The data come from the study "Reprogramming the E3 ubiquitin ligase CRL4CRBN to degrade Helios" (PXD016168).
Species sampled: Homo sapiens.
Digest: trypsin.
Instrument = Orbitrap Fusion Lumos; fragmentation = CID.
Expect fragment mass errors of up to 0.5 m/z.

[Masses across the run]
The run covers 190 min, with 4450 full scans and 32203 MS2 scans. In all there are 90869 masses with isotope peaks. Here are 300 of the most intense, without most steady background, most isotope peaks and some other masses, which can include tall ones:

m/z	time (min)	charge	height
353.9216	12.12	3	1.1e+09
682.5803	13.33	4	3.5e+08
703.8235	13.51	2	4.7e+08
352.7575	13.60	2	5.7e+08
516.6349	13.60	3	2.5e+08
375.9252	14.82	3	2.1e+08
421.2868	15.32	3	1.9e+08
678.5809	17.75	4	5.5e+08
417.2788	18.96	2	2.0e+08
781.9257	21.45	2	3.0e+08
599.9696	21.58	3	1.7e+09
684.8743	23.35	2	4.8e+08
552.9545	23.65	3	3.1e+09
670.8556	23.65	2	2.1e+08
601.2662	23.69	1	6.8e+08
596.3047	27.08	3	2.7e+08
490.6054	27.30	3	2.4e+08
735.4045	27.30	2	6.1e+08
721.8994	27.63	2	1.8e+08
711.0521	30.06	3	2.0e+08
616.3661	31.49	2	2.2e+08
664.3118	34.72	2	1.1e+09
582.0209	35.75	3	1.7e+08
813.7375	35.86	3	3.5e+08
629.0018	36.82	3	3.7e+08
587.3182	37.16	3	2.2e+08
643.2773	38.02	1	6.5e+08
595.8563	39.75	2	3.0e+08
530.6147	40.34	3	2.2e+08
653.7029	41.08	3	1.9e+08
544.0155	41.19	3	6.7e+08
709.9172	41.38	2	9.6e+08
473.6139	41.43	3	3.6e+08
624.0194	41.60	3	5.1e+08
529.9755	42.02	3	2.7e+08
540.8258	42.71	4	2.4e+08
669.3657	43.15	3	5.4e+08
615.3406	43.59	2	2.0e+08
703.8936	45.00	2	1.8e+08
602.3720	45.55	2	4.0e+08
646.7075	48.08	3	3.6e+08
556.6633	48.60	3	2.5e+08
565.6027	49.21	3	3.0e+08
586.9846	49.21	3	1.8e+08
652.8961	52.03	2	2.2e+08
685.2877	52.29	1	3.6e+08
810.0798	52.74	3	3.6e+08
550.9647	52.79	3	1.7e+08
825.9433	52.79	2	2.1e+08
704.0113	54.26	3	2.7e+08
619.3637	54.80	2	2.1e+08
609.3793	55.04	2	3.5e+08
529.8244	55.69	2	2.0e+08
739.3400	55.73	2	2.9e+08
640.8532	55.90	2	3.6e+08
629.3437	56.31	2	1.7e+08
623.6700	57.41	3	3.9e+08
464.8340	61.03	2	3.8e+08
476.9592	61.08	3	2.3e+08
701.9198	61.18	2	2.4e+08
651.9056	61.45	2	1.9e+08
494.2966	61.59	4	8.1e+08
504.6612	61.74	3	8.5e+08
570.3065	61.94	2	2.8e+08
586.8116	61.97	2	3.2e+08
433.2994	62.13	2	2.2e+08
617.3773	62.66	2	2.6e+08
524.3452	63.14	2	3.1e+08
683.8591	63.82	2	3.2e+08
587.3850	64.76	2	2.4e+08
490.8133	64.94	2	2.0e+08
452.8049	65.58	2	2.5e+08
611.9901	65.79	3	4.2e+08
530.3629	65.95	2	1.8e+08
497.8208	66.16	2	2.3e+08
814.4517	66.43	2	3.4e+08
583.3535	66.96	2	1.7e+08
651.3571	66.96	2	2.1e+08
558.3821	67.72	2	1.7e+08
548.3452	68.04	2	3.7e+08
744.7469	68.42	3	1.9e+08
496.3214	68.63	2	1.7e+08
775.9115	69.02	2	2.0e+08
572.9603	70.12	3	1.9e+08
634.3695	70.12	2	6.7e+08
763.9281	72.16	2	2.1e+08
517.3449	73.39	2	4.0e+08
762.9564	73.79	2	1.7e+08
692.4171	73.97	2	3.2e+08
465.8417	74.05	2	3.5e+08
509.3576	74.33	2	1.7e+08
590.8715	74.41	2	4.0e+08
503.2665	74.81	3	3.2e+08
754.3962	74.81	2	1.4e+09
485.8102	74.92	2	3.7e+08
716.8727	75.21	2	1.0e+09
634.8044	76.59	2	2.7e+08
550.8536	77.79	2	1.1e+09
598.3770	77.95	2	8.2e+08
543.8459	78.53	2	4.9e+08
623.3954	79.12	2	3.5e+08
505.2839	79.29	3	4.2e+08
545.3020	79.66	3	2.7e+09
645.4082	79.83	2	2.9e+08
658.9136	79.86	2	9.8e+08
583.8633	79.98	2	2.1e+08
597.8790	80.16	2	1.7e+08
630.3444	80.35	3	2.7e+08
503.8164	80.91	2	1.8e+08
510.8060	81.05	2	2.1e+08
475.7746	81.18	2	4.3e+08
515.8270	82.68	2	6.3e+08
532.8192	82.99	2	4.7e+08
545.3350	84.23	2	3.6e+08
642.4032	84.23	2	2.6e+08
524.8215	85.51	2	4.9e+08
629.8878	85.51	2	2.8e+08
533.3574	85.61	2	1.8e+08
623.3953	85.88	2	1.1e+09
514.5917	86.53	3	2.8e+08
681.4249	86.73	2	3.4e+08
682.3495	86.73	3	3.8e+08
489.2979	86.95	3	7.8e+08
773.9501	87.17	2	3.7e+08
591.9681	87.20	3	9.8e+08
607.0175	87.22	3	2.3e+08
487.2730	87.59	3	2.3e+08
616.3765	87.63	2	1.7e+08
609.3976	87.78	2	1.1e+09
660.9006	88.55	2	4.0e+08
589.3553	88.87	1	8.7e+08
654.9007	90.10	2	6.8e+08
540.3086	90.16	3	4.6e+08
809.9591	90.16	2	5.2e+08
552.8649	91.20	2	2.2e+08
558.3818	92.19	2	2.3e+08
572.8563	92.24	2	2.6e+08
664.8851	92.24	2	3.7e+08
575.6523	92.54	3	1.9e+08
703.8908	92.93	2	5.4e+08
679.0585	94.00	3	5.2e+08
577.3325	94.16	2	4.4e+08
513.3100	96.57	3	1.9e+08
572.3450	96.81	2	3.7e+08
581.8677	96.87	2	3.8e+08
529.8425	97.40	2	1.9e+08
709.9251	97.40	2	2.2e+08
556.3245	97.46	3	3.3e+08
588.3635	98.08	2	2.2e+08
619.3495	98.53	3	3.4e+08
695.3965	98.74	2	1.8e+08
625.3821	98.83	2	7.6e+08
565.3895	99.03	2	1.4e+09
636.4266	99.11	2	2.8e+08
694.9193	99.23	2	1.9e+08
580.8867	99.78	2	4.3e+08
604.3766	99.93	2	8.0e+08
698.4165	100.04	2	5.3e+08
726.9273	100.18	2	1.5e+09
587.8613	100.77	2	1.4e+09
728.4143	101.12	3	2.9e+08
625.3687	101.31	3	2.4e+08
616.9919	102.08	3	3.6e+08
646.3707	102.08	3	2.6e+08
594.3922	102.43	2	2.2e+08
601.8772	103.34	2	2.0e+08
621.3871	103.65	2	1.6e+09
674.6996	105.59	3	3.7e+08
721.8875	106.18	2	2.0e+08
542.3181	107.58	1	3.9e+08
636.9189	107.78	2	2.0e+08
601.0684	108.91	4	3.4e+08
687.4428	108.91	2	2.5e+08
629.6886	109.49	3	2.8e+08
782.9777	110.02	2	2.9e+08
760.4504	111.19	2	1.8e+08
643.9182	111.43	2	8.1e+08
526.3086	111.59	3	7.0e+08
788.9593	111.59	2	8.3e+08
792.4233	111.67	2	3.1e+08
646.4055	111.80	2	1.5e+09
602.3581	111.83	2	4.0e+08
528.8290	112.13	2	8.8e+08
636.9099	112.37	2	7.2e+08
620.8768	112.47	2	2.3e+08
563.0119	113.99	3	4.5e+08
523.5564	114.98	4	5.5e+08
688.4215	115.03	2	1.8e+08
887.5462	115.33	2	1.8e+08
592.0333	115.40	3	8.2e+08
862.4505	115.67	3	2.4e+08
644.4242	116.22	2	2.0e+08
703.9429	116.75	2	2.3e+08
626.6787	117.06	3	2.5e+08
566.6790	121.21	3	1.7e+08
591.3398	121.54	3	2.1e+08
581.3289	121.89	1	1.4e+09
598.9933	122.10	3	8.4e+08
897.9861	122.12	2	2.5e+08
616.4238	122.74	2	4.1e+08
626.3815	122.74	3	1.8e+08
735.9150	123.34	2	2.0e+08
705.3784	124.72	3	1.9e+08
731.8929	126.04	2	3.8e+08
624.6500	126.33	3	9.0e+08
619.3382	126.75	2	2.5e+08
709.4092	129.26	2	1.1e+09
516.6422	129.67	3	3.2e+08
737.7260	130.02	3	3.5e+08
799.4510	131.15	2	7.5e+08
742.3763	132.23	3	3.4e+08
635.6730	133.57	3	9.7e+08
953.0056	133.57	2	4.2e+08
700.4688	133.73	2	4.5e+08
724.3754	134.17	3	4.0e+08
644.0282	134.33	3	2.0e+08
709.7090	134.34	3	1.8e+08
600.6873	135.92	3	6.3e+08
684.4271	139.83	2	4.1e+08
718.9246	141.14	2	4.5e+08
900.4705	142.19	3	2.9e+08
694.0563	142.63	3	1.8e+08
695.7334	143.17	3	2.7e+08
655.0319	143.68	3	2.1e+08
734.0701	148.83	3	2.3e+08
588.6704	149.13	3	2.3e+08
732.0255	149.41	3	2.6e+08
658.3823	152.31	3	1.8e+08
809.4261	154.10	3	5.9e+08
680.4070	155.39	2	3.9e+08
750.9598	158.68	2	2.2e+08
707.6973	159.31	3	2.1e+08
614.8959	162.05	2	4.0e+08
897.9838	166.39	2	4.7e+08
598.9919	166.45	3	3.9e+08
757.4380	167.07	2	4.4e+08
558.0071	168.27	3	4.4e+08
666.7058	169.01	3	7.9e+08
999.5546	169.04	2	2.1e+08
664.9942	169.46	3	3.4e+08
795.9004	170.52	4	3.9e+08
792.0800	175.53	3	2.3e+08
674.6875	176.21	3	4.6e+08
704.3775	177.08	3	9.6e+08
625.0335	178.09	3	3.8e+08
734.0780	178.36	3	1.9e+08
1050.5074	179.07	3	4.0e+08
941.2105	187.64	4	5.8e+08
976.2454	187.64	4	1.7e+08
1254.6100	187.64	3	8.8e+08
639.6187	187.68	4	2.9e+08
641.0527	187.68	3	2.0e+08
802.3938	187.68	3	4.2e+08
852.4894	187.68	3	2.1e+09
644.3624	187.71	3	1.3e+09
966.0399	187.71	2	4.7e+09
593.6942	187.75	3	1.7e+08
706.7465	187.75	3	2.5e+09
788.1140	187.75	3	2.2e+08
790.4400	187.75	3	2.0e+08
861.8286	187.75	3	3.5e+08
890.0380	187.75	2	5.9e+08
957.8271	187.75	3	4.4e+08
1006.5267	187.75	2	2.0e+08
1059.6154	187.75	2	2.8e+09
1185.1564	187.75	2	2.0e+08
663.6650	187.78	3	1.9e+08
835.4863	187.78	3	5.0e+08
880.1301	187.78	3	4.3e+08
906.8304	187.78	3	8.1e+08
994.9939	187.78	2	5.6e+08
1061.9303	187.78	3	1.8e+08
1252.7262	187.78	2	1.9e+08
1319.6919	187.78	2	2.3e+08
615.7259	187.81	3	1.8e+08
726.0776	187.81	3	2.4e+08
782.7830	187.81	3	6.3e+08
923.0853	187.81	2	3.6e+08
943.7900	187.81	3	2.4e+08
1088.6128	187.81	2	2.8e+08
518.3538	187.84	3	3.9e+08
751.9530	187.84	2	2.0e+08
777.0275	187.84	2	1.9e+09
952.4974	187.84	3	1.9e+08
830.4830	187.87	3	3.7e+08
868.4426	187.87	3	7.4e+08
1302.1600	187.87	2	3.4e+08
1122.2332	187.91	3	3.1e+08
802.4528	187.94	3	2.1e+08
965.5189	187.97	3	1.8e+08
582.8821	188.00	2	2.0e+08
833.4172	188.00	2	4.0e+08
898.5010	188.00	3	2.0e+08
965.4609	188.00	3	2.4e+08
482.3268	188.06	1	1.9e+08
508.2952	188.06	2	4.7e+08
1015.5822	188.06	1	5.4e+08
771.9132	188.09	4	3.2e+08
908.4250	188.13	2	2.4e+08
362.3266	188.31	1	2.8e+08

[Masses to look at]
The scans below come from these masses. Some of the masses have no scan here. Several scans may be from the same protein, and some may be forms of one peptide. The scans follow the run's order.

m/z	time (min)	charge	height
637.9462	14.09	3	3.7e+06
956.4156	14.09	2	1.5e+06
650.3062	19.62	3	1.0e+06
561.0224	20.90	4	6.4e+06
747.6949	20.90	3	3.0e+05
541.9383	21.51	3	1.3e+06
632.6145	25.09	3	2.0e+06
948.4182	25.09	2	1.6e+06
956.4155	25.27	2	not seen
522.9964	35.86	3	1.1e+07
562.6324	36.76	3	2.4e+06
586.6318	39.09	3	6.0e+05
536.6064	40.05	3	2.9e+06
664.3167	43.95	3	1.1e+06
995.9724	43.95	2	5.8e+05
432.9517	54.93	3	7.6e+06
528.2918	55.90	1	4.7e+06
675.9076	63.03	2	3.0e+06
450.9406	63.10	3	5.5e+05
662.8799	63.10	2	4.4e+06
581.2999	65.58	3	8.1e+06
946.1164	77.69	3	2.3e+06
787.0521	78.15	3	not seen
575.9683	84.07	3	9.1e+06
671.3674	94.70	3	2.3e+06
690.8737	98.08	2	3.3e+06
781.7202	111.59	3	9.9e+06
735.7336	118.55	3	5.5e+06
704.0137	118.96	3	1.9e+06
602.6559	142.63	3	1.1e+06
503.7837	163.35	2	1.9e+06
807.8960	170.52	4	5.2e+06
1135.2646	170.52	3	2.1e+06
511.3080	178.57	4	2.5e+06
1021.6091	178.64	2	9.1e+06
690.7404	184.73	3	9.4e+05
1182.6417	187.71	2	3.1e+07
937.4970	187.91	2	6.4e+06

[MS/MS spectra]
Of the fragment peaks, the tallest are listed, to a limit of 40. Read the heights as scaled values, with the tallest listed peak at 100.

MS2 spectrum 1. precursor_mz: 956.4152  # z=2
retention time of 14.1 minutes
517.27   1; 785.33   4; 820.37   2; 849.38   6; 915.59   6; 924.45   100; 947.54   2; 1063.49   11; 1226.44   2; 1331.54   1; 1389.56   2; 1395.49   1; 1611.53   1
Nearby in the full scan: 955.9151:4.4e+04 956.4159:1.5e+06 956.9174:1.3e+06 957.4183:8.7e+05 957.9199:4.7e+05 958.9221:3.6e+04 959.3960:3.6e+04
Shortlist:
- (+229.16)-ASESSEQDYYSNM(+15.99)R (good)
From: RNA-binding protein 45 (RBM45, Q8IUH3)
Assignments: 849.38 y6; 1395.49 y11; 517.27 b3 +(+229.16)-ASE; 820.37 b6 +SSE; 1063.49 b8 +QD; 1226.44 b9 +Y; 1389.56 b10 +Y; 947.54 p-18(2+)

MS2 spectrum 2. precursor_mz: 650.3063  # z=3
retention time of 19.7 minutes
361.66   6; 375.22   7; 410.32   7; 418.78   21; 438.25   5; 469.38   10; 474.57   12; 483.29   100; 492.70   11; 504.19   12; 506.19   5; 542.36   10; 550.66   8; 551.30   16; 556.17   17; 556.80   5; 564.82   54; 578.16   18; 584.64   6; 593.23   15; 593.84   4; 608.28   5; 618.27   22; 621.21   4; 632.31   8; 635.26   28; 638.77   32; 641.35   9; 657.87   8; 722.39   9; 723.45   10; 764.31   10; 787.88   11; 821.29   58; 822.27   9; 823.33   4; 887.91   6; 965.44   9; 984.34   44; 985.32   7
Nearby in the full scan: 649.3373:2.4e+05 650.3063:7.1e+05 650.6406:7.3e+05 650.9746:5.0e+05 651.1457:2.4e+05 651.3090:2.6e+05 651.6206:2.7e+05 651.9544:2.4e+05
Shortlist:
- (+229.16)-HAIGNNEYGEMEAER (firm)
From: [Pyruvate dehydrogenase [acetyl-transferring]]-phosphatase 2, mitochondrial (PDP2, Q9P2J9)
Assignments: 375.22 y3 +AER; 504.19 y4 +E; 635.26 y5 +M; 764.31 y6 +E; 821.29 y7 +G; 984.34 y8 +Y; 492.70 y8(2+); 438.25 b2 +(+229.16)-HA; 551.30 b3 +I; 608.28 b4 +G; 722.39 b5 +N; 361.66 b5(2+); 418.78 b6(2+) +N; 965.44 b7 +E; 483.29 b7(2+); 564.82 b8(2+) +Y; 593.23 b9(2+) +G; 657.87 b10(2+) +E; 723.45 b11(2+) +M; 787.88 b12(2+) +E; 887.91 b14(2+) +AE; 618.27 y5-17; 410.32 a2; 822.27 y7 13C; 985.32 y8 13C

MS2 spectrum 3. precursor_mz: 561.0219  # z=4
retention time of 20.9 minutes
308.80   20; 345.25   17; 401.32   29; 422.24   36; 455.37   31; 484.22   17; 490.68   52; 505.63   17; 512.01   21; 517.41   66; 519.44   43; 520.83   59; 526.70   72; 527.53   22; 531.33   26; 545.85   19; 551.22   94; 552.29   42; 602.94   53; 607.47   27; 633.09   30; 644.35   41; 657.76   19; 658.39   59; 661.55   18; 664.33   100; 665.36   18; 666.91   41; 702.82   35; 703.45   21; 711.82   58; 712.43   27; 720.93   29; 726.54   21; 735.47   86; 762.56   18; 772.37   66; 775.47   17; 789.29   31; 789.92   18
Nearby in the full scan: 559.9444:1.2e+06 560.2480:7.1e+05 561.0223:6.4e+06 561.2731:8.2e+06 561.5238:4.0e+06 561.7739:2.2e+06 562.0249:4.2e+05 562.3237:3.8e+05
Shortlist:
- (+229.16)-DWIQHQNTSTHIESC(+57.02)R (firm)
From: Zinc finger protein 638 (ZNF638, Q14966)
Assignments: 422.24 y3 +SC(+57.02)R; 551.22 y4 +E; 664.33 y5 +I; 401.32 y6(2+) +H; 545.85 y9(2+) +TST; 602.94 y10(2+) +N; 666.91 y11(2+) +Q; 735.47 y12(2+) +H; 490.68 y12(3+); 633.09 y15(3+) +WIQ; 345.25 b1 +(+229.16)-D; 531.33 b2 +W; 644.35 b3 +I; 772.37 b4 +Q; 455.37 b5(2+) +H; 519.44 b6(2+) +Q; 720.93 b10(2+); 789.29 b11(2+) +H; 657.76 y11-18(2+); 661.55 b9-18(2+); 552.29 y4 13C; 665.36 y5 13C

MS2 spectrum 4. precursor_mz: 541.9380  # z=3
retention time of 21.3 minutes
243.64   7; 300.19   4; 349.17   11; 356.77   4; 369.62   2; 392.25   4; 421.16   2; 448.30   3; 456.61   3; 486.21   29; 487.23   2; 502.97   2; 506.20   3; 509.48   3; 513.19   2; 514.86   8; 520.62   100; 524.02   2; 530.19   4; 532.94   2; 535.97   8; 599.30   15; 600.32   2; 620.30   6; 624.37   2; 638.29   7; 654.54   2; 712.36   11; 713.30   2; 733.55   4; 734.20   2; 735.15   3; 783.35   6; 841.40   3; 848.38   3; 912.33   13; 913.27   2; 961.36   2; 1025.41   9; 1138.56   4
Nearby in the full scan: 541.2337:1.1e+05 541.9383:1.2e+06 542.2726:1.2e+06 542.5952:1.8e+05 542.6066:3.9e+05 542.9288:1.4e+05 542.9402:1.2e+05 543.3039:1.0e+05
Shortlist:
- (+229.16)-M(+15.99)ENYELIHSSR (firm)
From: Nischarin (NISCH, Q9Y2I1)
Assignments: 349.17 y3 +SSR; 486.21 y4 +H; 243.64 y4(2+); 599.30 y5 +I; 300.19 y5(2+); 712.36 y6 +L; 356.77 y6(2+); 841.40 y7 +E; 421.16 y7(2+); 506.20 b2 +(+229.16)-M(+15.99)E; 620.30 b3 +N; 783.35 b4 +Y; 912.33 b5 +E; 456.61 b5(2+); 1025.41 b6 +L; 513.19 b6(2+); 1138.56 b7 +I; 638.29 b8(2+) +H; 535.97 p-18(3+); 487.23 y4 13C; 600.32 y5 13C; 713.30 y6 13C; 913.27 b5 13C

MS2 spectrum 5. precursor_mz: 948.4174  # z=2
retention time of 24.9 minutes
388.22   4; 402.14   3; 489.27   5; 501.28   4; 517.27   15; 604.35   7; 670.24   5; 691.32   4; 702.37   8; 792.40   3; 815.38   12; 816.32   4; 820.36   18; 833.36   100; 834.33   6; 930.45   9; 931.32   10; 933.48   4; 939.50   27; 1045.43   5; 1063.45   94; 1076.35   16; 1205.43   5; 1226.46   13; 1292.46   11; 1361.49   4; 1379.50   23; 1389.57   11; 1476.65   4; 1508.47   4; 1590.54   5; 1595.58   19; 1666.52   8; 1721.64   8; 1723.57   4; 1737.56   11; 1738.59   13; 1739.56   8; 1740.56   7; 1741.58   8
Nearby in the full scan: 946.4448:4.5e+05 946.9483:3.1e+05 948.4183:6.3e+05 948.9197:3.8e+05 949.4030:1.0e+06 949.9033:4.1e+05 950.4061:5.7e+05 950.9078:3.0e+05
Relative to scan 1, this peptide measures about 16.00 Da lighter. The peaks in common include that scan's b3, b6, b8, b9 and b10. Moved by the same mass: that scan's y6 to 833.36, y11 to 1379.50.
Shortlist:
- (+229.16)-ASESSEQDYYSNMR (firm)
From: RNA-binding protein 45 (RBM45, Q8IUH3)
Assignments: 670.24 y5; 833.36 y6 +Y; 1076.35 y8 +QD; 1205.43 y9 +E; 1292.46 y10 +S; 1379.50 y11 +S; 1508.47 y12 +E; 1595.58 y13 +S; 388.22 b2 +(+229.16)-AS; 517.27 b3 +E; 604.35 b4 +S; 691.32 b5 +S; 820.36 b6 +E; 1063.45 b8 +QD; 1226.46 b9 +Y; 1389.57 b10 +Y; 1476.65 b11 +S; 1590.54 b12 +N; 1721.64 b13 +M; 402.14 y3-18; 815.38 y6-18; 1361.49 y11-18; 930.45 b7-18; 1045.43 b8-18; 792.40 a6; 931.32 b7-17 or y7-17; 939.50 p-18(2+); 834.33 y6 13C

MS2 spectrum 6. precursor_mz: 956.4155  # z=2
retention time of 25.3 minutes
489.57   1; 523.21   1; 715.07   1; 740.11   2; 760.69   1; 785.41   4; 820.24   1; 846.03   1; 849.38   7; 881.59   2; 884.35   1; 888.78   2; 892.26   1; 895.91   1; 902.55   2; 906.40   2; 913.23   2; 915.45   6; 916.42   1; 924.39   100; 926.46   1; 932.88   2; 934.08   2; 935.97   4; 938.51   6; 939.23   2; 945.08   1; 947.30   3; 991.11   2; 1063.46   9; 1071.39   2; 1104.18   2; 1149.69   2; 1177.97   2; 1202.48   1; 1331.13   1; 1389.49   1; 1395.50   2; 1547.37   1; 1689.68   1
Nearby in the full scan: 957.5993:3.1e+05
The same precursor as scan 1, but 11 min later. Shared peaks include that scan's b8, y6 and y11.
Shortlist:
- (+229.16)-ASESSEQDYYSNM(+15.99)R (good)
From: RNA-binding protein 45 (RBM45, Q8IUH3)
Assignments: 523.21 y4; 849.38 y6 +YY; 1395.50 y11; 1063.46 b8

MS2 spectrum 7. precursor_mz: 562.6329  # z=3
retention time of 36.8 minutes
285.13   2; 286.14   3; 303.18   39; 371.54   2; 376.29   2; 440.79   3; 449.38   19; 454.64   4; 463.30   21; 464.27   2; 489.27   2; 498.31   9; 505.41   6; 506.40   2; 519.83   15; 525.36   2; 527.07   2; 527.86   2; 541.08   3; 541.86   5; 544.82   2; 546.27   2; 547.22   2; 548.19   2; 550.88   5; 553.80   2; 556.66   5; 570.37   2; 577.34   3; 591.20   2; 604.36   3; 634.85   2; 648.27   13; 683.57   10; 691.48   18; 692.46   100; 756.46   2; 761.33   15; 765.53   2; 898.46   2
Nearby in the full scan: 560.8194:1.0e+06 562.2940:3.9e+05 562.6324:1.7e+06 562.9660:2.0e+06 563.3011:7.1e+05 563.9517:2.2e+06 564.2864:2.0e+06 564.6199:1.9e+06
Shortlist:
- (+229.16)-YAINPHLTEDQR (firm)
From: RNA-binding protein NOB1 (NOB1, Q9ULX3)
Assignments: 303.18 y2 +QR; 547.22 y4 +ED; 648.27 y5 +T; 761.33 y6 +L; 898.46 y7 +H; 498.31 y8(2+) +P; 577.34 b3 +(+229.16)-YAI; 691.48 b4 +N; 463.30 b6(2+) +PH; 519.83 b7(2+) +L; 570.37 b8(2+) +T; 634.85 b9(2+) +E; 692.46 b10(2+) +D; 756.46 b11(2+) +Q; 286.14 y2-17; 440.79 y7-18(2+); 489.27 y8-18(2+); 683.57 b10-18(2+)

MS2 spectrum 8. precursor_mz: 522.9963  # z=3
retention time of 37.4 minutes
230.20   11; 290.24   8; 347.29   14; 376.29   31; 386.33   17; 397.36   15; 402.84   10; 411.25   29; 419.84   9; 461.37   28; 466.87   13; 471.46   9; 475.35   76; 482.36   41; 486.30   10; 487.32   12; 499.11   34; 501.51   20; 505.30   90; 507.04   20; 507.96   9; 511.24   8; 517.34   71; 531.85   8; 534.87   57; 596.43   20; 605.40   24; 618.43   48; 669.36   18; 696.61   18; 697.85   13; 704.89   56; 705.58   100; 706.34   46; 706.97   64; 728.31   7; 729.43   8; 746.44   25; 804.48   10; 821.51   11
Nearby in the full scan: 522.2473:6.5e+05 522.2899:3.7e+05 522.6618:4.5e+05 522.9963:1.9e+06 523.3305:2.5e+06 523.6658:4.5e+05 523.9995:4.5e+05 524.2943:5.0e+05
Shortlist:
- (+229.16)-RLPPQQIEK(+229.16) (firm)
From: F-actin-capping protein subunit beta (CAPZB, P47756)
Assignments: 376.29 y1 +K(+229.16); 505.30 y2 +E; 618.43 y3 +I; 746.44 y4 +Q; 486.30 y6(2+) +PQ; 534.87 y7(2+) +P; 386.33 b1 +(+229.16)-R; 596.43 b3 +LP; 347.29 b4(2+) +P; 821.51 b5 +Q; 411.25 b5(2+); 475.35 b6(2+) +Q; 531.85 b7(2+) +I; 487.32 y2-18; 729.43 y4-17; 482.36 b2-17; 804.48 b5-17; 471.46 a2; 517.34 p-18(3+)

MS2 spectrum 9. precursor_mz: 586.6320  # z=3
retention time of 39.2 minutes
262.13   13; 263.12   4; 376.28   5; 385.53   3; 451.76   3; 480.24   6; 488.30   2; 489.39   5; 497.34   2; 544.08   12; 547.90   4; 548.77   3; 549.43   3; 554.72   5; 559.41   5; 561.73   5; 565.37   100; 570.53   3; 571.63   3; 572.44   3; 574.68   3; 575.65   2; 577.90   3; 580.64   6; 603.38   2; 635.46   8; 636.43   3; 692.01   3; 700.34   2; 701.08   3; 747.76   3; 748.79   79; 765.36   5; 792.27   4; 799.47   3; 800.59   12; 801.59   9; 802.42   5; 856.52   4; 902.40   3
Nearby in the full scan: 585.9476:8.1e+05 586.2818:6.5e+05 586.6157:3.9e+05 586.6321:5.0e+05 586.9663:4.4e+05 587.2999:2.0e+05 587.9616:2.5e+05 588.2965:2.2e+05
Shortlist:
- (+229.16)-DC(+57.02)IM(+15.99)HGYM(+15.99)LK(+229.16) (good)
From: G protein-coupled receptor kinase 3 (GRK3, P35626)
Assignments: 376.28 y1 +K(+229.16); 489.39 y2 +L; 799.47 y4 +YM(+15.99); 856.52 y5 +G; 497.34 y6(2+) +H; 765.36 b4; 902.40 b5 +H; 451.76 b5(2+); 480.24 b6(2+) +G; 635.46 b8(2+) +YM(+15.99); 692.01 b9(2+) +L

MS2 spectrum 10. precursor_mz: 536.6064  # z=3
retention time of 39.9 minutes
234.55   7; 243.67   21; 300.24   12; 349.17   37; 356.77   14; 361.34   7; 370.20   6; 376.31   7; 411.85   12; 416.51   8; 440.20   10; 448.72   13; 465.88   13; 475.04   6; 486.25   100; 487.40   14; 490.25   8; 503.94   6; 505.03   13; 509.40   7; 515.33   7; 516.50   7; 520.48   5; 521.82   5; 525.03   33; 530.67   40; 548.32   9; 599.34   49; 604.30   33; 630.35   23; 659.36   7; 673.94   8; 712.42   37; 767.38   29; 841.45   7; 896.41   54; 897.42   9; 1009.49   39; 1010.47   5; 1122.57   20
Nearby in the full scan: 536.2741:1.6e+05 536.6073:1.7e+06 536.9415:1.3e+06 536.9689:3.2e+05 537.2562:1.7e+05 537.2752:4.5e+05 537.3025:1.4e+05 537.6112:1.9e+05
Against scan 4, the neutral mass is about 15.99 Da lighter. The peaks in common include scan 4's y3, y4, y4(2+), y5, y5(2+), y6, y6(2+) and y7. Moved by the same mass, divided by the ion's charge: scan 4's b2 to 490.25, b3 to 604.30, b4 to 767.38, b5 to 896.41, b5(2+) to 448.72.
Shortlist:
- (+229.16)-MENYELIHSSR (firm)
From: Nischarin (NISCH, Q9Y2I1)
Assignments: 349.17 y3 +SSR; 486.25 y4 +H; 243.67 y4(2+); 599.34 y5 +I; 300.24 y5(2+); 712.42 y6 +L; 356.77 y6(2+); 841.45 y7 +E; 416.51 y10(3+) +ENY; 361.34 b1 +(+229.16)-M; 490.25 b2 +E; 604.30 b3 +N; 767.38 b4 +Y; 896.41 b5 +E; 448.72 b5(2+); 1009.49 b6 +L; 505.03 b6(2+); 1122.57 b7 +I; 630.35 b8(2+) +H; 673.94 b9(2+) +S; 440.20 b5-18(2+) or b5-17(2+); 530.67 p-18(3+); 487.40 y4 13C; 897.42 b5 13C; 1010.47 b6 13C

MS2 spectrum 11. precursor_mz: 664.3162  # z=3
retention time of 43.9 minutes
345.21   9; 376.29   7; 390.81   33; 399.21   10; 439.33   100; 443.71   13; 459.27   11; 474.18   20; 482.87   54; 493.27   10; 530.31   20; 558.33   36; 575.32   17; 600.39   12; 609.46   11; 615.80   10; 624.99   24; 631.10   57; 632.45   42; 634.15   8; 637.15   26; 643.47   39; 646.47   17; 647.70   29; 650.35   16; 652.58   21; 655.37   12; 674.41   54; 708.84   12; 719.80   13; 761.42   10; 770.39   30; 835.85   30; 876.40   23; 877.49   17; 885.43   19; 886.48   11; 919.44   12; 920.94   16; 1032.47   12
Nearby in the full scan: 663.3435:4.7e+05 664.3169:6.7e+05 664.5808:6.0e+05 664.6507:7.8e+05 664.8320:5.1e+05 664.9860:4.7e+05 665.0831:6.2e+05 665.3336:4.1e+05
Shortlist:
- (+229.16)-DETVSDC(+47.98)SPHIANIGR (good)
From: F-actin-capping protein subunit beta (CAPZB, P47756)
Assignments: 459.27 y4; 530.31 y5 +A; 643.47 y6 +I; 390.81 y7(2+) +H; 439.33 y8(2+) +P; 482.87 y9(2+) +S; 558.33 y10(2+) +C(+47.98); 615.80 y11(2+) +D; 708.84 y13(2+) +VS; 474.18 b2 +(+229.16)-DE; 575.32 b3 +T; 674.41 b4 +V; 761.42 b5 +S; 876.40 b6 +D; 650.35 y12-18(2+); 345.21 y3 or b1

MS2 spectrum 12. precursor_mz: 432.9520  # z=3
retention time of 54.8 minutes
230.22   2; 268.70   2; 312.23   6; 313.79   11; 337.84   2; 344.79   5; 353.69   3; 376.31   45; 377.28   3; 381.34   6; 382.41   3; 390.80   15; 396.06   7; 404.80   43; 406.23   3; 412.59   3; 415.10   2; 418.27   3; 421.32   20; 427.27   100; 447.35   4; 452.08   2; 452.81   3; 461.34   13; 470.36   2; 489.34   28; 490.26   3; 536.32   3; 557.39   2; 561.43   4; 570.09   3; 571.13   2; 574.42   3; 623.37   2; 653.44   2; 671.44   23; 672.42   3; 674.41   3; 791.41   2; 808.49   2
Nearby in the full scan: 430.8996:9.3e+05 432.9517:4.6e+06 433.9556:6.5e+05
Shortlist:
- (+229.16)-LLTNHLK(+229.16) (good)
From: RNA-binding protein RO60 (RO60, P10155) (or a close relative)
Assignments: 376.31 y1 +K(+229.16); 489.34 y2 +L; 313.79 y3(2+) +H; 421.32 y5(2+) +TN; 557.39 b3 +(+229.16)-LLT; 671.44 b4 +N; 808.49 b5 +H; 404.80 b5(2+); 461.34 b6(2+) +L; 427.27 p-18(3+); 377.28 y1 13C; 490.26 y2 13C; 672.42 b4 13C

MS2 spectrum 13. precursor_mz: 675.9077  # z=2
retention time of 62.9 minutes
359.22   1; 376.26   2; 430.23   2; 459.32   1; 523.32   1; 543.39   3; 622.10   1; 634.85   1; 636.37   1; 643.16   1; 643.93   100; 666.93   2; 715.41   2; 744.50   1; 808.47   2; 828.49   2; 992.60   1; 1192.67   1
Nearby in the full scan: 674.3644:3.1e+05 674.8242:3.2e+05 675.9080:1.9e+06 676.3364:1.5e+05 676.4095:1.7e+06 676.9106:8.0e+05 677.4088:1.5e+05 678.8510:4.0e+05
Shortlist:
- (+229.16)-EAITAIM(+15.99)K(+229.16) (firm)
From: Zinc finger protein 638 (ZNF638, Q14966)
Assignments: 376.26 y1 +K(+229.16); 523.32 y2 +M(+15.99); 636.37 y3 +I; 808.47 y5 +TA; 430.23 b2 +(+229.16)-EA; 543.39 b3 +I; 715.41 b5 +TA; 828.49 b6 +I; 666.93 p-18(2+)

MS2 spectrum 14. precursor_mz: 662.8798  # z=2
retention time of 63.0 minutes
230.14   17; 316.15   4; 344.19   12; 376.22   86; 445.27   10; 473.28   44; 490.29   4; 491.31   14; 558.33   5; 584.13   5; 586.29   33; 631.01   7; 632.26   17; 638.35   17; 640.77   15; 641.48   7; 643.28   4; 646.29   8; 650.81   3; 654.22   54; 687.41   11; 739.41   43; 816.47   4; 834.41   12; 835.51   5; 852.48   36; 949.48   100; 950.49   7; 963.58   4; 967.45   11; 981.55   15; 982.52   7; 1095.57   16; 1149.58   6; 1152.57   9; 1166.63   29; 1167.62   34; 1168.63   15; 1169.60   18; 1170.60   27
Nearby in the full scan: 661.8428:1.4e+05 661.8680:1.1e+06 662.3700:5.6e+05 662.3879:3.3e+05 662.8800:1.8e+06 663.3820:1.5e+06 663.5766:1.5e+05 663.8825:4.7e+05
Shortlist:
- (+229.16)-NEITFDK(+229.16) (firm)
From: G protein-coupled receptor kinase 3 (GRK3, P35626)
Assignments: 376.22 y1 +K(+229.16); 491.31 y2 +D; 638.35 y3 +F; 739.41 y4 +T; 852.48 y5 +I; 981.55 y6 +E; 344.19 b1 +(+229.16)-N; 473.28 b2 +E; 586.29 b3 +I; 687.41 b4 +T; 834.41 b5 +F; 949.48 b6 +D; 963.58 y6-18; 816.47 b5-18; 316.15 a1; 445.27 a2; 558.33 a3; 654.22 p-18(2+); 950.49 b6 13C; 982.52 y6 13C

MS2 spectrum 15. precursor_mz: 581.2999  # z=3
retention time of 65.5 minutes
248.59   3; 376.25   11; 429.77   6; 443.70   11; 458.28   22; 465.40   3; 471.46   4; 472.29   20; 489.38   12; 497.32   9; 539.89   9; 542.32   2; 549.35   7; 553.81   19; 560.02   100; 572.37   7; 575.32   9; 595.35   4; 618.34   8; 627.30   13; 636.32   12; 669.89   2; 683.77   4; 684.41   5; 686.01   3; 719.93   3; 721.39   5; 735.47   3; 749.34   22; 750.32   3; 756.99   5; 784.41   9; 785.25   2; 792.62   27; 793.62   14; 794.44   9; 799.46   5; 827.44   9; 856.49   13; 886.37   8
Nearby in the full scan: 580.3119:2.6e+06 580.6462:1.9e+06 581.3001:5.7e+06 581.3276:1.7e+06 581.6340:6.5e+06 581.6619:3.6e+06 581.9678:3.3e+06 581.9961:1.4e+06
Relative to scan 9, this peptide measures about 16.00 Da lighter. The peaks in common include scan 9's y1, y2, y4, y5 and y6(2+). Moved by the same mass, divided by the ion's charge: that scan's b4 to 749.34, b5 to 886.37, b5(2+) to 443.70, b8(2+) to 627.30, b9(2+) to 683.77.
Shortlist:
- (+229.16)-DC(+57.02)IMHGYM(+15.99)LK(+229.16) (firm)
From: G protein-coupled receptor kinase 3 (GRK3, P35626)
Assignments: 376.25 y1 +K(+229.16); 489.38 y2 +L; 636.32 y3 +M(+15.99); 799.46 y4 +Y; 856.49 y5 +G; 497.32 y6(2+) +H; 749.34 b4; 886.37 b5 +H; 443.70 b5(2+); 553.81 b7(2+) +GY; 627.30 b8(2+) +M(+15.99); 683.77 b9(2+) +L; 721.39 a4; 472.29 b6(2+) or y2-17; 575.32 p-18(3+); 750.32 b4 13C

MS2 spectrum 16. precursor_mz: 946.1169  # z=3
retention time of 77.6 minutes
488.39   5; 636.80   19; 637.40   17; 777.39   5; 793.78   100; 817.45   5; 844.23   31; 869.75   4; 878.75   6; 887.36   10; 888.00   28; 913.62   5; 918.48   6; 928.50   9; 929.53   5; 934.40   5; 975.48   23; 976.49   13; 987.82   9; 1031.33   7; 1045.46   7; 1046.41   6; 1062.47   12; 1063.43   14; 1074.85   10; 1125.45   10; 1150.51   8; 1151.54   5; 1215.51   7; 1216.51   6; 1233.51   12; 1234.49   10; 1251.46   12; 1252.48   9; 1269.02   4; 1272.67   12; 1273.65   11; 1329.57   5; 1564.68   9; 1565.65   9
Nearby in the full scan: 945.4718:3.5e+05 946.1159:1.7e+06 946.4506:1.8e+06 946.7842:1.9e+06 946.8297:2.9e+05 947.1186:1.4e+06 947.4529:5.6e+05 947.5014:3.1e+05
Shortlist:
- NSVDTATSSSLSTPSEPLSPTSSLGEER (good)
From: Glycogen [starch] synthase, muscle (GYS1, P13807)
Assignments: 777.39 y7; 975.48 y9 +PT; 488.39 y9(2+); 1062.47 y10 +S; 1272.67 y12 +PL; 636.80 y12(2+); 793.78 y15(2+) +PSE; 844.23 y16(2+) +T; 887.36 y17(2+) +S; 987.82 y19(2+) +SL; 1031.33 y20(2+) +S; 1074.85 y21(2+) +S; 1125.45 y22(2+) +T; 1269.02 y25(2+) +DTA; 1063.43 b11; 1150.51 b12 +S; 1251.46 b13 +T; 1564.68 b16 +PSE; 1233.51 b13-18; 976.49 y9 13C; 1252.48 b13 13C; 1273.65 y12 13C; 1565.65 b16 13C

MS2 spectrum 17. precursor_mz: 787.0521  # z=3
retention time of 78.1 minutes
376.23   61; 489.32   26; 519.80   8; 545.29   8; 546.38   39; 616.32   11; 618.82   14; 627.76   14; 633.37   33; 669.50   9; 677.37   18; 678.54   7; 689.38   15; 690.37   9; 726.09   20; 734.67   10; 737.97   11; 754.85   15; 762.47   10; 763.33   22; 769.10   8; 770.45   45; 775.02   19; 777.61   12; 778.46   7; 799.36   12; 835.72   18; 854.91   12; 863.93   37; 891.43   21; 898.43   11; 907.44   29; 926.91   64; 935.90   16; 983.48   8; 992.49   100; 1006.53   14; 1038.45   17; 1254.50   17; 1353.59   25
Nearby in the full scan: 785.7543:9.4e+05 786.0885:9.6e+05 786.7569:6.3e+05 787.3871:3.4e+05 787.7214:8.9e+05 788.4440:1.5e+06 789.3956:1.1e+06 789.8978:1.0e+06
Shortlist:
- (+229.16)-GEEAFQM(+15.99)SEVDEESGLK(+229.16) (firm)
From: Zinc finger protein 638 (ZNF638, Q14966)
Assignments: 376.23 y1 +K(+229.16); 489.32 y2 +L; 546.38 y3 +G; 633.37 y4 +S; 762.47 y5 +E; 1006.53 y7 +DE; 545.29 b3 +(+229.16)-GEE; 616.32 b4 +A; 763.33 b5 +F; 1038.45 b7 +QM(+15.99); 519.80 b7(2+); 1254.50 b9 +SE; 627.76 b9(2+); 1353.59 b10 +V; 677.37 b10(2+); 863.93 b13(2+) +DEE; 907.44 b14(2+) +S; 935.90 b15(2+) +G; 992.49 b16(2+) +L; 618.82 b9-18(2+); 854.91 b13-18(2+); 898.43 b14-18(2+); 926.91 b15-18(2+); 983.48 b16-18(2+); 734.67 b11(2+) or y11(2+); 799.36 b12(2+) or y12(2+); 891.43 y6 or b6

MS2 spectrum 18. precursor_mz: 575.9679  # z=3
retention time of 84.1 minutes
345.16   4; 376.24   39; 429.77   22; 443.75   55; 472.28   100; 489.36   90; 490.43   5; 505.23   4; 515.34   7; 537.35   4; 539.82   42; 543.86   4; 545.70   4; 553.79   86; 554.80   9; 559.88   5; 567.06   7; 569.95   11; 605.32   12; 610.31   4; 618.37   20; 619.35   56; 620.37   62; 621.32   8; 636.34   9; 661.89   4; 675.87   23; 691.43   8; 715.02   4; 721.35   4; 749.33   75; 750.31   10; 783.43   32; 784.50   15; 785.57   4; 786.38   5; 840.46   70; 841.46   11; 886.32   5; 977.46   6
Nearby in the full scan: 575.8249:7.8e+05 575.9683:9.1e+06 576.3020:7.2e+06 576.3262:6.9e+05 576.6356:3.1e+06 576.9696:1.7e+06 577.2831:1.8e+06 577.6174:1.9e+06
Against scan 15, this peptide measures about 16.00 Da lighter. Shared peaks include that scan's b4, b5, b5(2+), b7(2+), y1 and y2. Shifted by that mass, divided by the ion's charge: scan 15's b8(2+) to 619.35, b9(2+) to 675.87, y3 to 620.37, y4 to 783.43, y5 to 840.46.
Shortlist:
- (+229.16)-DC(+57.02)IMHGYMLK(+229.16) (firm)
From: G protein-coupled receptor kinase 3 (GRK3, P35626)
Assignments: 376.24 y1 +K(+229.16); 489.36 y2 +L; 620.37 y3 +M; 783.43 y4 +Y; 840.46 y5 +G; 977.46 y6 +H; 691.43 y9(2+) +C(+57.02)IM; 345.16 b1 +(+229.16)-D; 505.23 b2 +C(+57.02); 618.37 b3 +I; 749.33 b4 +M; 886.32 b5 +H; 443.75 b5(2+); 472.28 b6(2+) +G; 553.79 b7(2+) +Y; 619.35 b8(2+) +M; 675.87 b9(2+) +L; 610.31 b8-18(2+); 721.35 a4; 569.95 p-18(3+); 490.43 y2 13C; 621.32 y3 13C; 750.31 b4 13C; 784.50 y4 13C; 841.46 y5 13C

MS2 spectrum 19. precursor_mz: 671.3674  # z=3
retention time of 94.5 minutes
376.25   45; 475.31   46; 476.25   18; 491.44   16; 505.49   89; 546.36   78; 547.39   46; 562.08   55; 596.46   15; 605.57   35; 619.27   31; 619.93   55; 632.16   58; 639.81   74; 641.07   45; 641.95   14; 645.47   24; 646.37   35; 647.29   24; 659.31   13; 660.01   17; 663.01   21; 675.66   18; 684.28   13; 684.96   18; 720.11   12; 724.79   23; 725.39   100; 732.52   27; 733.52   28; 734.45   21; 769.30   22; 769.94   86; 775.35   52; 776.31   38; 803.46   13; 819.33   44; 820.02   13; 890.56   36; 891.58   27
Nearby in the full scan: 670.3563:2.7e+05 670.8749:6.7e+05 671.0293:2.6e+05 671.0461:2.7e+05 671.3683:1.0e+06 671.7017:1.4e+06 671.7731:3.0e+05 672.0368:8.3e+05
Shortlist:
- (+229.16)-WDDEPHISASVAVK(+229.16) (firm)
From: Zinc finger protein 638 (ZNF638, Q14966)
Assignments: 376.25 y1 +K(+229.16); 475.31 y2 +V; 546.36 y3 +A; 645.47 y4 +V; 732.52 y5 +S; 803.46 y6 +A; 890.56 y7 +S; 619.27 y10(2+) +PHI; 646.37 b3 +(+229.16)-WDD; 775.35 b4 +E; 505.49 b6(2+) +PH; 605.57 b8(2+) +IS; 641.07 b9(2+) +A; 769.30 b12(2+) +SVA; 819.33 b13(2+) +V; 596.46 b8-18(2+); 684.28 b10(2+) or y11(2+); 476.25 y2 13C

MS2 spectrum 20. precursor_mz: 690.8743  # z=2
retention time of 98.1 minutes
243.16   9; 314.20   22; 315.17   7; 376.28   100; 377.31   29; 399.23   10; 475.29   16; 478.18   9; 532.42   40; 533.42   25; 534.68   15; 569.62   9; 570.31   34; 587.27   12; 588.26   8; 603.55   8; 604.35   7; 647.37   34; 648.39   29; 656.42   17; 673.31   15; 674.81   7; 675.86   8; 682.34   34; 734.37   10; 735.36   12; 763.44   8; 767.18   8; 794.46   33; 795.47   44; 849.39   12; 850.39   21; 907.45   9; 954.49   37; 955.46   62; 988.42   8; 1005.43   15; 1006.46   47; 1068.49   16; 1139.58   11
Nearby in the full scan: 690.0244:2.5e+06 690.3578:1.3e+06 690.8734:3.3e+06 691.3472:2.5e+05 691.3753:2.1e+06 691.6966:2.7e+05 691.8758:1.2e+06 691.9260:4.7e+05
Shortlist:
- LEALC(+57.02)FDGVK(+229.16) (firm)
From: Eukaryotic translation initiation factor 1A, Y-chromosomal (EIF1AY, O14602)
Assignments: 376.28 y1 +K(+229.16); 475.29 y2 +V; 532.42 y3 +G; 647.37 y4 +D; 794.46 y5 +F; 954.49 y6 +C(+57.02); 243.16 b2 +LE; 314.20 b3 +A; 587.27 b5 +LC(+57.02); 734.37 b6 +F; 849.39 b7 +D; 1005.43 b9 +GV; 988.42 b9-17; 399.23 a4; 682.34 p-18(2+); 377.31 y1 13C

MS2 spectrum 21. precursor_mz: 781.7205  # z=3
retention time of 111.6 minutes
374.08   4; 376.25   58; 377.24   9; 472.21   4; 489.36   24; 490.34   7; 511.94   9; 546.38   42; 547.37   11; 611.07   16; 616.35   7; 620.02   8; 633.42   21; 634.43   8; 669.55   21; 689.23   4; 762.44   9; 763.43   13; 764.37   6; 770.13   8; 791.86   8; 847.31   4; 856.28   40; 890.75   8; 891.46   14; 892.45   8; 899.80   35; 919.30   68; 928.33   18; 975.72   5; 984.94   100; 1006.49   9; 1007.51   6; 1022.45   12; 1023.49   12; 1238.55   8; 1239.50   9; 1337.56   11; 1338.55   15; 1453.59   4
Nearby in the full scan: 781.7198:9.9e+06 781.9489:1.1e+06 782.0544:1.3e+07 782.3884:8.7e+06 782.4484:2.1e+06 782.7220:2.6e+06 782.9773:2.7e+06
Relative to scan 17, this peptide measures about 15.99 Da lighter. The peaks in common include that scan's b4, b5, y1, y2, y3, y4, y5 and y7. Moved by the same mass, divided by the ion's charge: scan 17's b7 to 1022.45, b7(2+) to 511.94, b9 to 1238.55, b9(2+) to 620.02, b10 to 1337.56.
Shortlist:
- (+229.16)-GEEAFQMSEVDEESGLK(+229.16) (firm)
From: Zinc finger protein 638 (ZNF638, Q14966)
Assignments: 376.25 y1 +K(+229.16); 489.36 y2 +L; 546.38 y3 +G; 633.42 y4 +S; 762.44 y5 +E; 1006.49 y7 +DE; 616.35 b4; 763.43 b5 +F; 1022.45 b7 +QM; 511.94 b7(2+); 1238.55 b9 +SE; 620.02 b9(2+); 1337.56 b10 +V; 669.55 b10(2+); 856.28 b13(2+) +DEE; 928.33 b15(2+) +SG; 984.94 b16(2+) +L; 975.72 b16-18(2+); 891.46 y6 or b6; 899.80 y14(2+) or b14(2+); 377.24 y1 13C; 490.34 y2 13C; 547.37 y3 13C; 634.43 y4 13C; 764.37 b5 13C; 1007.51 y7 13C

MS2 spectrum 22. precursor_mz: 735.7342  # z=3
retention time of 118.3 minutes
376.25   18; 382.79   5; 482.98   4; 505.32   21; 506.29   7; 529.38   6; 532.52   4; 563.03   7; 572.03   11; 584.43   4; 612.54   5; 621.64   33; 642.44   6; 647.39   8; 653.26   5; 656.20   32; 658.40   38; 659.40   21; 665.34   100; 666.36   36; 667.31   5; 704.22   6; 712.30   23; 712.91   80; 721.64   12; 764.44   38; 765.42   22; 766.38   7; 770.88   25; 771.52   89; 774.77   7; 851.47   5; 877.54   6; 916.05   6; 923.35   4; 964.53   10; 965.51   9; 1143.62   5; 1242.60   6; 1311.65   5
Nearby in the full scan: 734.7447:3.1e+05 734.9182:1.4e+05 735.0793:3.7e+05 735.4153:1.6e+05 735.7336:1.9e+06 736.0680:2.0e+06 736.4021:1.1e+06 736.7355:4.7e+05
Shortlist:
- (+229.16)-SVLEPGNSEVSLVC(+57.02)EK(+229.16) (firm)
From: RNA-binding protein RO60 (RO60, P10155)
Assignments: 376.25 y1 +K(+229.16); 505.32 y2 +E; 665.34 y3 +C(+57.02); 764.44 y4 +V; 382.79 y4(2+); 877.54 y5 +L; 964.53 y6 +S; 482.98 y6(2+); 532.52 y7(2+) +V; 529.38 b3 +(+229.16)-SVL; 658.40 b4 +E; 572.03 b9(2+); 621.64 b10(2+) +V; 721.64 b12(2+) +SL; 770.88 b13(2+) +V; 647.39 y3-18; 563.03 b9-18(2+); 612.54 b10-18(2+); 1311.65 b11-17; 712.30 b12-18(2+); 506.29 y2 13C; 659.40 b4 13C; 666.36 y3 13C; 765.42 y4 13C

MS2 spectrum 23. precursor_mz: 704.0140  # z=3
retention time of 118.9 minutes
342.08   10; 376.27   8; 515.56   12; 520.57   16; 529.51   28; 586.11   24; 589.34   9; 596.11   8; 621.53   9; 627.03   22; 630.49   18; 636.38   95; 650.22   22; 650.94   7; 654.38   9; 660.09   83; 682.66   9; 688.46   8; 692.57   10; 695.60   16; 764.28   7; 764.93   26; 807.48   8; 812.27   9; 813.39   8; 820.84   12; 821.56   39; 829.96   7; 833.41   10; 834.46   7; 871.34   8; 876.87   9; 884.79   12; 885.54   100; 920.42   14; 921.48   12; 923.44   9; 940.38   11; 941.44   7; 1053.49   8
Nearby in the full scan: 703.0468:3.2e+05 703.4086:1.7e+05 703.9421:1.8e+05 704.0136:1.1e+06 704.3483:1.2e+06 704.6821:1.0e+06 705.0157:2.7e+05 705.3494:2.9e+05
Shortlist:
- (+229.16)-DLMLMSHLQDNIQHAD (firm)
From: Eukaryotic translation initiation factor 3 subunit C-like protein (EIF3CL, B5ME19) (or a close relative)
Assignments: 342.08 y3 +HAD; 812.27 y7; 940.38 y8 +Q; 1053.49 y9 +L; 596.11 y10(2+) +H; 589.34 b3 +(+229.16)-DLM; 833.41 b5 +LM; 920.42 b6 +S; 529.51 b7(2+) +H; 586.11 b8(2+) +L; 650.22 b9(2+) +Q; 764.28 b11(2+) +DN; 820.84 b12(2+) +I; 884.79 b13(2+) +Q; 636.38 b14(3+) +H; 660.09 b15(3+) +A; 834.46 b5 13C; 941.44 y8 13C

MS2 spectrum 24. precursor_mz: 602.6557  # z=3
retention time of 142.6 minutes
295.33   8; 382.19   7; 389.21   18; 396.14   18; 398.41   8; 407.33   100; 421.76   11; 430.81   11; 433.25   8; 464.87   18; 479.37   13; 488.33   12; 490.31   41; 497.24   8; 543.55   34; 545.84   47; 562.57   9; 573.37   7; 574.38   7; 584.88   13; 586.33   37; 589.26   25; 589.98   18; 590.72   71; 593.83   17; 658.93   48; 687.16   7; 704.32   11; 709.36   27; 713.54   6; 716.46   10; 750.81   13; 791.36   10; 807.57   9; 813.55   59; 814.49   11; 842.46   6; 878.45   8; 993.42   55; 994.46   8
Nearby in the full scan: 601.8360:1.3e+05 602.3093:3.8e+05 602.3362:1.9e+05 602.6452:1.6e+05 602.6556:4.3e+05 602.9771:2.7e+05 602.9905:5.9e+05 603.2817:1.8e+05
Shortlist:
- (+229.16)-MLDDSSDPILTTIR (firm)
From: Glycogen [starch] synthase, muscle (GYS1, P13807)
Assignments: 389.21 y3 +TIR; 490.31 y4 +T; 716.46 y6 +IL; 813.55 y7 +P; 407.33 y7(2+); 464.87 y8(2+) +D; 589.26 b3 +(+229.16)-MLD; 295.33 b3(2+); 704.32 b4 +D; 791.36 b5 +S; 396.14 b5(2+); 878.45 b6 +S; 993.42 b7 +D; 497.24 b7(2+); 545.84 b8(2+) +P; 658.93 b10(2+) +IL; 709.36 b11(2+) +T; 586.33 y5-17; 398.41 y7-18(2+); 488.33 b7-18(2+); 750.81 b12-18(2+); 807.57 b13-18(2+); 814.49 y7 13C; 994.46 b7 13C

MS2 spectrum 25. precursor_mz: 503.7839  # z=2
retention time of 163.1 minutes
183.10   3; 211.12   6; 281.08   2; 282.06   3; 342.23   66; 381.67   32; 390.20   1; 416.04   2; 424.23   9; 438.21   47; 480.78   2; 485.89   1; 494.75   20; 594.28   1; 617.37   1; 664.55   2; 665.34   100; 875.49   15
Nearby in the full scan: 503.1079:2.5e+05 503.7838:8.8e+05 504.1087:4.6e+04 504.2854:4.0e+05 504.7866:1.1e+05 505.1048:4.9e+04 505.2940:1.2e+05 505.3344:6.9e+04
Shortlist:
- (+229.16)-C(+57.02)FGAPLI (firm)
From: DENN domain-containing protein 4C (DENND4C, Q5VZ89)
Assignments: 342.23 y3 +PLI; 617.37 y6 +FGA; 390.20 b1 +(+229.16)-C(+57.02); 594.28 b3 +FG; 665.34 b4 +A; 875.49 b6 +PL; 494.75 p-18(2+)

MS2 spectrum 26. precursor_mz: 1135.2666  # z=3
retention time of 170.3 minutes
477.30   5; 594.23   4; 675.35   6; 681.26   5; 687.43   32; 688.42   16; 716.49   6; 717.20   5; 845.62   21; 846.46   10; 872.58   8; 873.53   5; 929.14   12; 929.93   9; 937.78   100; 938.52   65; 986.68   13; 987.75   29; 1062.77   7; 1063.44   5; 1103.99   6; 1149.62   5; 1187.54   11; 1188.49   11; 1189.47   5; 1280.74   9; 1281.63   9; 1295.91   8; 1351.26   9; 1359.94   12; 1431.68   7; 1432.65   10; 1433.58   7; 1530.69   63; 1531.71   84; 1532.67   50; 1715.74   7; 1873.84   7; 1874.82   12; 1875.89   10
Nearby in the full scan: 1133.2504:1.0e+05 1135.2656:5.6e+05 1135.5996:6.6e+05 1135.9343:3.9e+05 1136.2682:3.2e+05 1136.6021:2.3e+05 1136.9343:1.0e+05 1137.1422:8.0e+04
Shortlist:
- (+229.16)-M(+15.99)GQLGLGNQTDAVPSPAQIMYNGQPITK(+229.16) (good)
From: Protein RCC2 (RCC2, Q9P258)
Assignments: 477.30 y2 +TK(+229.16); 687.43 y4 +PI; 872.58 y6 +GQ; 986.68 y7 +N; 1149.62 y8 +Y; 1280.74 y9 +M; 1873.84 y15; 937.78 y15(2+); 675.35 b4; 1431.68 b12; 716.49 b12(2+); 1530.69 b13 +V; 1062.77 b19(2+); 845.62 b6 or y13(2+); 688.42 y4 13C; 873.53 y6 13C

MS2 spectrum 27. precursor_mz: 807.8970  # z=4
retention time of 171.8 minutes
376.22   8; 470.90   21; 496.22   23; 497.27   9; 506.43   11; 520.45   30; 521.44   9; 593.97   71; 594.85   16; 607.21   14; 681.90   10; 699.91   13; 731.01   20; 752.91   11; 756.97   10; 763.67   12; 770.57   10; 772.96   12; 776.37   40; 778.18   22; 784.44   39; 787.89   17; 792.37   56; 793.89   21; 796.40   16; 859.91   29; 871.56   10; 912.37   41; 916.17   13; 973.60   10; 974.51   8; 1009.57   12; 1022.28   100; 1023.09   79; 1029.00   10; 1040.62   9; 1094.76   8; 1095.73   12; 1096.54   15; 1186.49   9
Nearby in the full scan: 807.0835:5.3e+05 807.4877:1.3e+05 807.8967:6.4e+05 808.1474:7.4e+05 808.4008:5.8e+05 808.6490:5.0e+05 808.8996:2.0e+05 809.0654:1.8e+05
Shortlist: no confident match

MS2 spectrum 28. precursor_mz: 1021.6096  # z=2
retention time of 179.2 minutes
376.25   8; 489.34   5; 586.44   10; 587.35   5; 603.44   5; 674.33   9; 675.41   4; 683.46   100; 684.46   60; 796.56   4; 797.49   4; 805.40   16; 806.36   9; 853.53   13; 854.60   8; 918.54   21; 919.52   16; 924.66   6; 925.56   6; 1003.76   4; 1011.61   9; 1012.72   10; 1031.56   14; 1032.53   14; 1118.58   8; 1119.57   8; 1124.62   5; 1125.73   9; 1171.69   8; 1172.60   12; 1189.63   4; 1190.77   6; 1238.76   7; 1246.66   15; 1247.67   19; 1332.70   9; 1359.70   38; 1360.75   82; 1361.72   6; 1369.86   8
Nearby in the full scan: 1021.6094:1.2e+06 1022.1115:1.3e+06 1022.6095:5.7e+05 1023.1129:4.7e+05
Shortlist:
- (+229.16)-ASTNAMLISAGLPPLK(+229.16) (firm)
From: ATP-dependent RNA helicase DHX15 (DHX15, O43143)
Assignments: 376.25 y1 +K(+229.16); 586.44 y3 +PL; 683.46 y4 +P; 796.56 y5 +L; 853.53 y6 +G; 924.66 y7 +A; 1011.61 y8 +S; 1124.62 y9 +I; 603.44 b4; 674.33 b5 +A; 805.40 b6 +M; 918.54 b7 +L; 1031.56 b8 +I; 1118.58 b9 +S; 1189.63 b10 +A; 1246.66 b11 +G; 1359.70 b12 +L; 1171.69 b10-18; 1172.60 b10-17; 1012.72 p-18(2+); 587.35 y3 13C; 675.41 b5 13C; 806.36 b6 13C; 854.60 y6 13C

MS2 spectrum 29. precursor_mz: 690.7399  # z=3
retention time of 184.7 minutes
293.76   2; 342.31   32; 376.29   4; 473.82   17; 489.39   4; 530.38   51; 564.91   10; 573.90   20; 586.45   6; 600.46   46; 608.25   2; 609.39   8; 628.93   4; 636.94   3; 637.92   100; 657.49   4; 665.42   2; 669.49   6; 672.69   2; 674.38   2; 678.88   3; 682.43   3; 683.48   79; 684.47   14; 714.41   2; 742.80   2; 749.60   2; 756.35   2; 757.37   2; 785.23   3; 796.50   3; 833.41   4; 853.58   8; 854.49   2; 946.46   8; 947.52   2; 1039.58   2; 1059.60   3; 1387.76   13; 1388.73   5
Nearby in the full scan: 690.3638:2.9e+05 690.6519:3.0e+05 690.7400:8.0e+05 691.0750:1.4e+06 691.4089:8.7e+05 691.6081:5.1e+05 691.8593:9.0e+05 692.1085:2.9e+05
Shortlist:
- (+229.16)-AS(+27.99)TNAMLISAGLPPLK(+229.16) (tentative)
- (+229.16)-AST(+27.99)NAMLISAGLPPLK(+229.16) (speculative)
From: ATP-dependent RNA helicase DHX15 (DHX15, O43143), if the peptide is right
Assignments (first sequence): 376.29 y1 +K(+229.16); 489.39 y2 +L; 586.45 y3 +P; 683.48 y4 +P; 342.31 y4(2+); 796.50 y5 +L; 853.58 y6 +G; 833.41 b6; 946.46 b7 +L; 473.82 b7(2+); 1059.60 b8 +I; 530.38 b8(2+); 573.90 b9(2+) +S; 609.39 b10(2+) +A; 637.92 b11(2+) +G; 1387.76 b12 +L; 742.80 b13(2+) +P; 665.42 y4-18; 564.91 b9-18(2+); 600.46 b10-18(2+); 628.93 b11-18(2+); 684.47 y4 13C; 854.49 y6 13C; 947.52 b7 13C; 1388.73 b12 13C

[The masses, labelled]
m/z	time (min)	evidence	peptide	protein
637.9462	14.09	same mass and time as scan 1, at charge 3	(+229.16)-ASESSEQDYYSNM(+15.99)R	RBM45
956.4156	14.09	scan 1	(+229.16)-ASESSEQDYYSNM(+15.99)R	RBM45
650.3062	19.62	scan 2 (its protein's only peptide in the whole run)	(+229.16)-HAIGNNEYGEMEAER	PDP2 (rests on one peptide)
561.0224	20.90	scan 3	(+229.16)-DWIQHQNTSTHIESC(+57.02)R	ZNF638
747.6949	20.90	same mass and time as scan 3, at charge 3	(+229.16)-DWIQHQNTSTHIESC(+57.02)R	ZNF638
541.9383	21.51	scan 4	(+229.16)-M(+15.99)ENYELIHSSR	NISCH
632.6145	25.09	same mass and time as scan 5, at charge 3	(+229.16)-ASESSEQDYYSNMR	RBM45
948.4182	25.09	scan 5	(+229.16)-ASESSEQDYYSNMR	RBM45
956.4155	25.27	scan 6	(+229.16)-ASESSEQDYYSNM(+15.99)R	RBM45
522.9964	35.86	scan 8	(+229.16)-RLPPQQIEK(+229.16)	CAPZB
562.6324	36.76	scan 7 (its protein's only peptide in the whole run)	(+229.16)-YAINPHLTEDQR	NOB1 (rests on one peptide)
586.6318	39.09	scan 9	(+229.16)-DC(+57.02)IM(+15.99)HGYM(+15.99)LK(+229.16)	GRK3
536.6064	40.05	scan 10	(+229.16)-MENYELIHSSR	NISCH
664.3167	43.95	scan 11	(+229.16)-DETVSDC(+47.98)SPHIANIGR	CAPZB
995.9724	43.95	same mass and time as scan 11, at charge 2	(+229.16)-DETVSDC(+47.98)SPHIANIGR	CAPZB
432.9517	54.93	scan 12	(+229.16)-LLTNHLK(+229.16)	RO60 (or a close relative)
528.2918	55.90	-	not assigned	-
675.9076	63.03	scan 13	(+229.16)-EAITAIM(+15.99)K(+229.16)	ZNF638
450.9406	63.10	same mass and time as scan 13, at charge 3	(+229.16)-EAITAIM(+15.99)K(+229.16)	ZNF638
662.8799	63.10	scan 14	(+229.16)-NEITFDK(+229.16)	GRK3
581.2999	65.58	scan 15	(+229.16)-DC(+57.02)IMHGYM(+15.99)LK(+229.16)	GRK3
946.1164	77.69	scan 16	NSVDTATSSSLSTPSEPLSPTSSLGEER	GYS1
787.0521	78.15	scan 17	(+229.16)-GEEAFQM(+15.99)SEVDEESGLK(+229.16)	ZNF638
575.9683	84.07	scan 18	(+229.16)-DC(+57.02)IMHGYMLK(+229.16)	GRK3
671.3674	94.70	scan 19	(+229.16)-WDDEPHISASVAVK(+229.16)	ZNF638
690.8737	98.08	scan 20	LEALC(+57.02)FDGVK(+229.16)	EIF1AY
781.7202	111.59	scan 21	(+229.16)-GEEAFQMSEVDEESGLK(+229.16)	ZNF638
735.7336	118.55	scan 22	(+229.16)-SVLEPGNSEVSLVC(+57.02)EK(+229.16)	RO60
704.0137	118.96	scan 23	(+229.16)-DLMLMSHLQDNIQHAD	EIF3CL (or a close relative)
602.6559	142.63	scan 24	(+229.16)-MLDDSSDPILTTIR	GYS1
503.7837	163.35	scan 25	(+229.16)-C(+57.02)FGAPLI	DENND4C
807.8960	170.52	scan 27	not assigned	-
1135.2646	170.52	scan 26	(+229.16)-M(+15.99)GQLGLGNQTDAVPSPAQIMYNGQPITK(+229.16)	RCC2
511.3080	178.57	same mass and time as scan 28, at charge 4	(+229.16)-ASTNAMLISAGLPPLK(+229.16)	DHX15
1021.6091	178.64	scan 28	(+229.16)-ASTNAMLISAGLPPLK(+229.16)	DHX15
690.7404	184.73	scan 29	(+229.16)-AS(+27.99)TNAMLISAGLPPLK(+229.16) (only a guess)	DHX15, if the peptide is right
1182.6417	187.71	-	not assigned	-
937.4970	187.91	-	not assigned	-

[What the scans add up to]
- Scans 3, 13, 17, 19 and 21: 4 peptides of Zinc finger protein 638 (ZNF638, Q14966). These scans cover residues 104-117, 440-455, 723-730 and 1875-1891 of its 1978 residues.
- Scans 8 and 11: 2 peptides of F-actin-capping protein subunit beta (CAPZB, P47756). These scans cover residues 15-23 and 200-215 of its 272 residues.
- Scans 9, 14, 15 and 18: 2 peptides of G protein-coupled receptor kinase 3 (GRK3, P35626). These scans cover residues 51-57 and 558-567 of its 688 residues.
- Scans 12 and 22: 2 peptides of RNA-binding protein RO60 (RO60, P10155). These scans cover residues 258-264 and 292-307 of its 538 residues. 1 of the peptides could also come from a close relative.
- Scans 16 and 24: 2 peptides of Glycogen [starch] synthase, muscle (GYS1, P13807). These scans cover residues 448-461 and 709-736 of its 737 residues.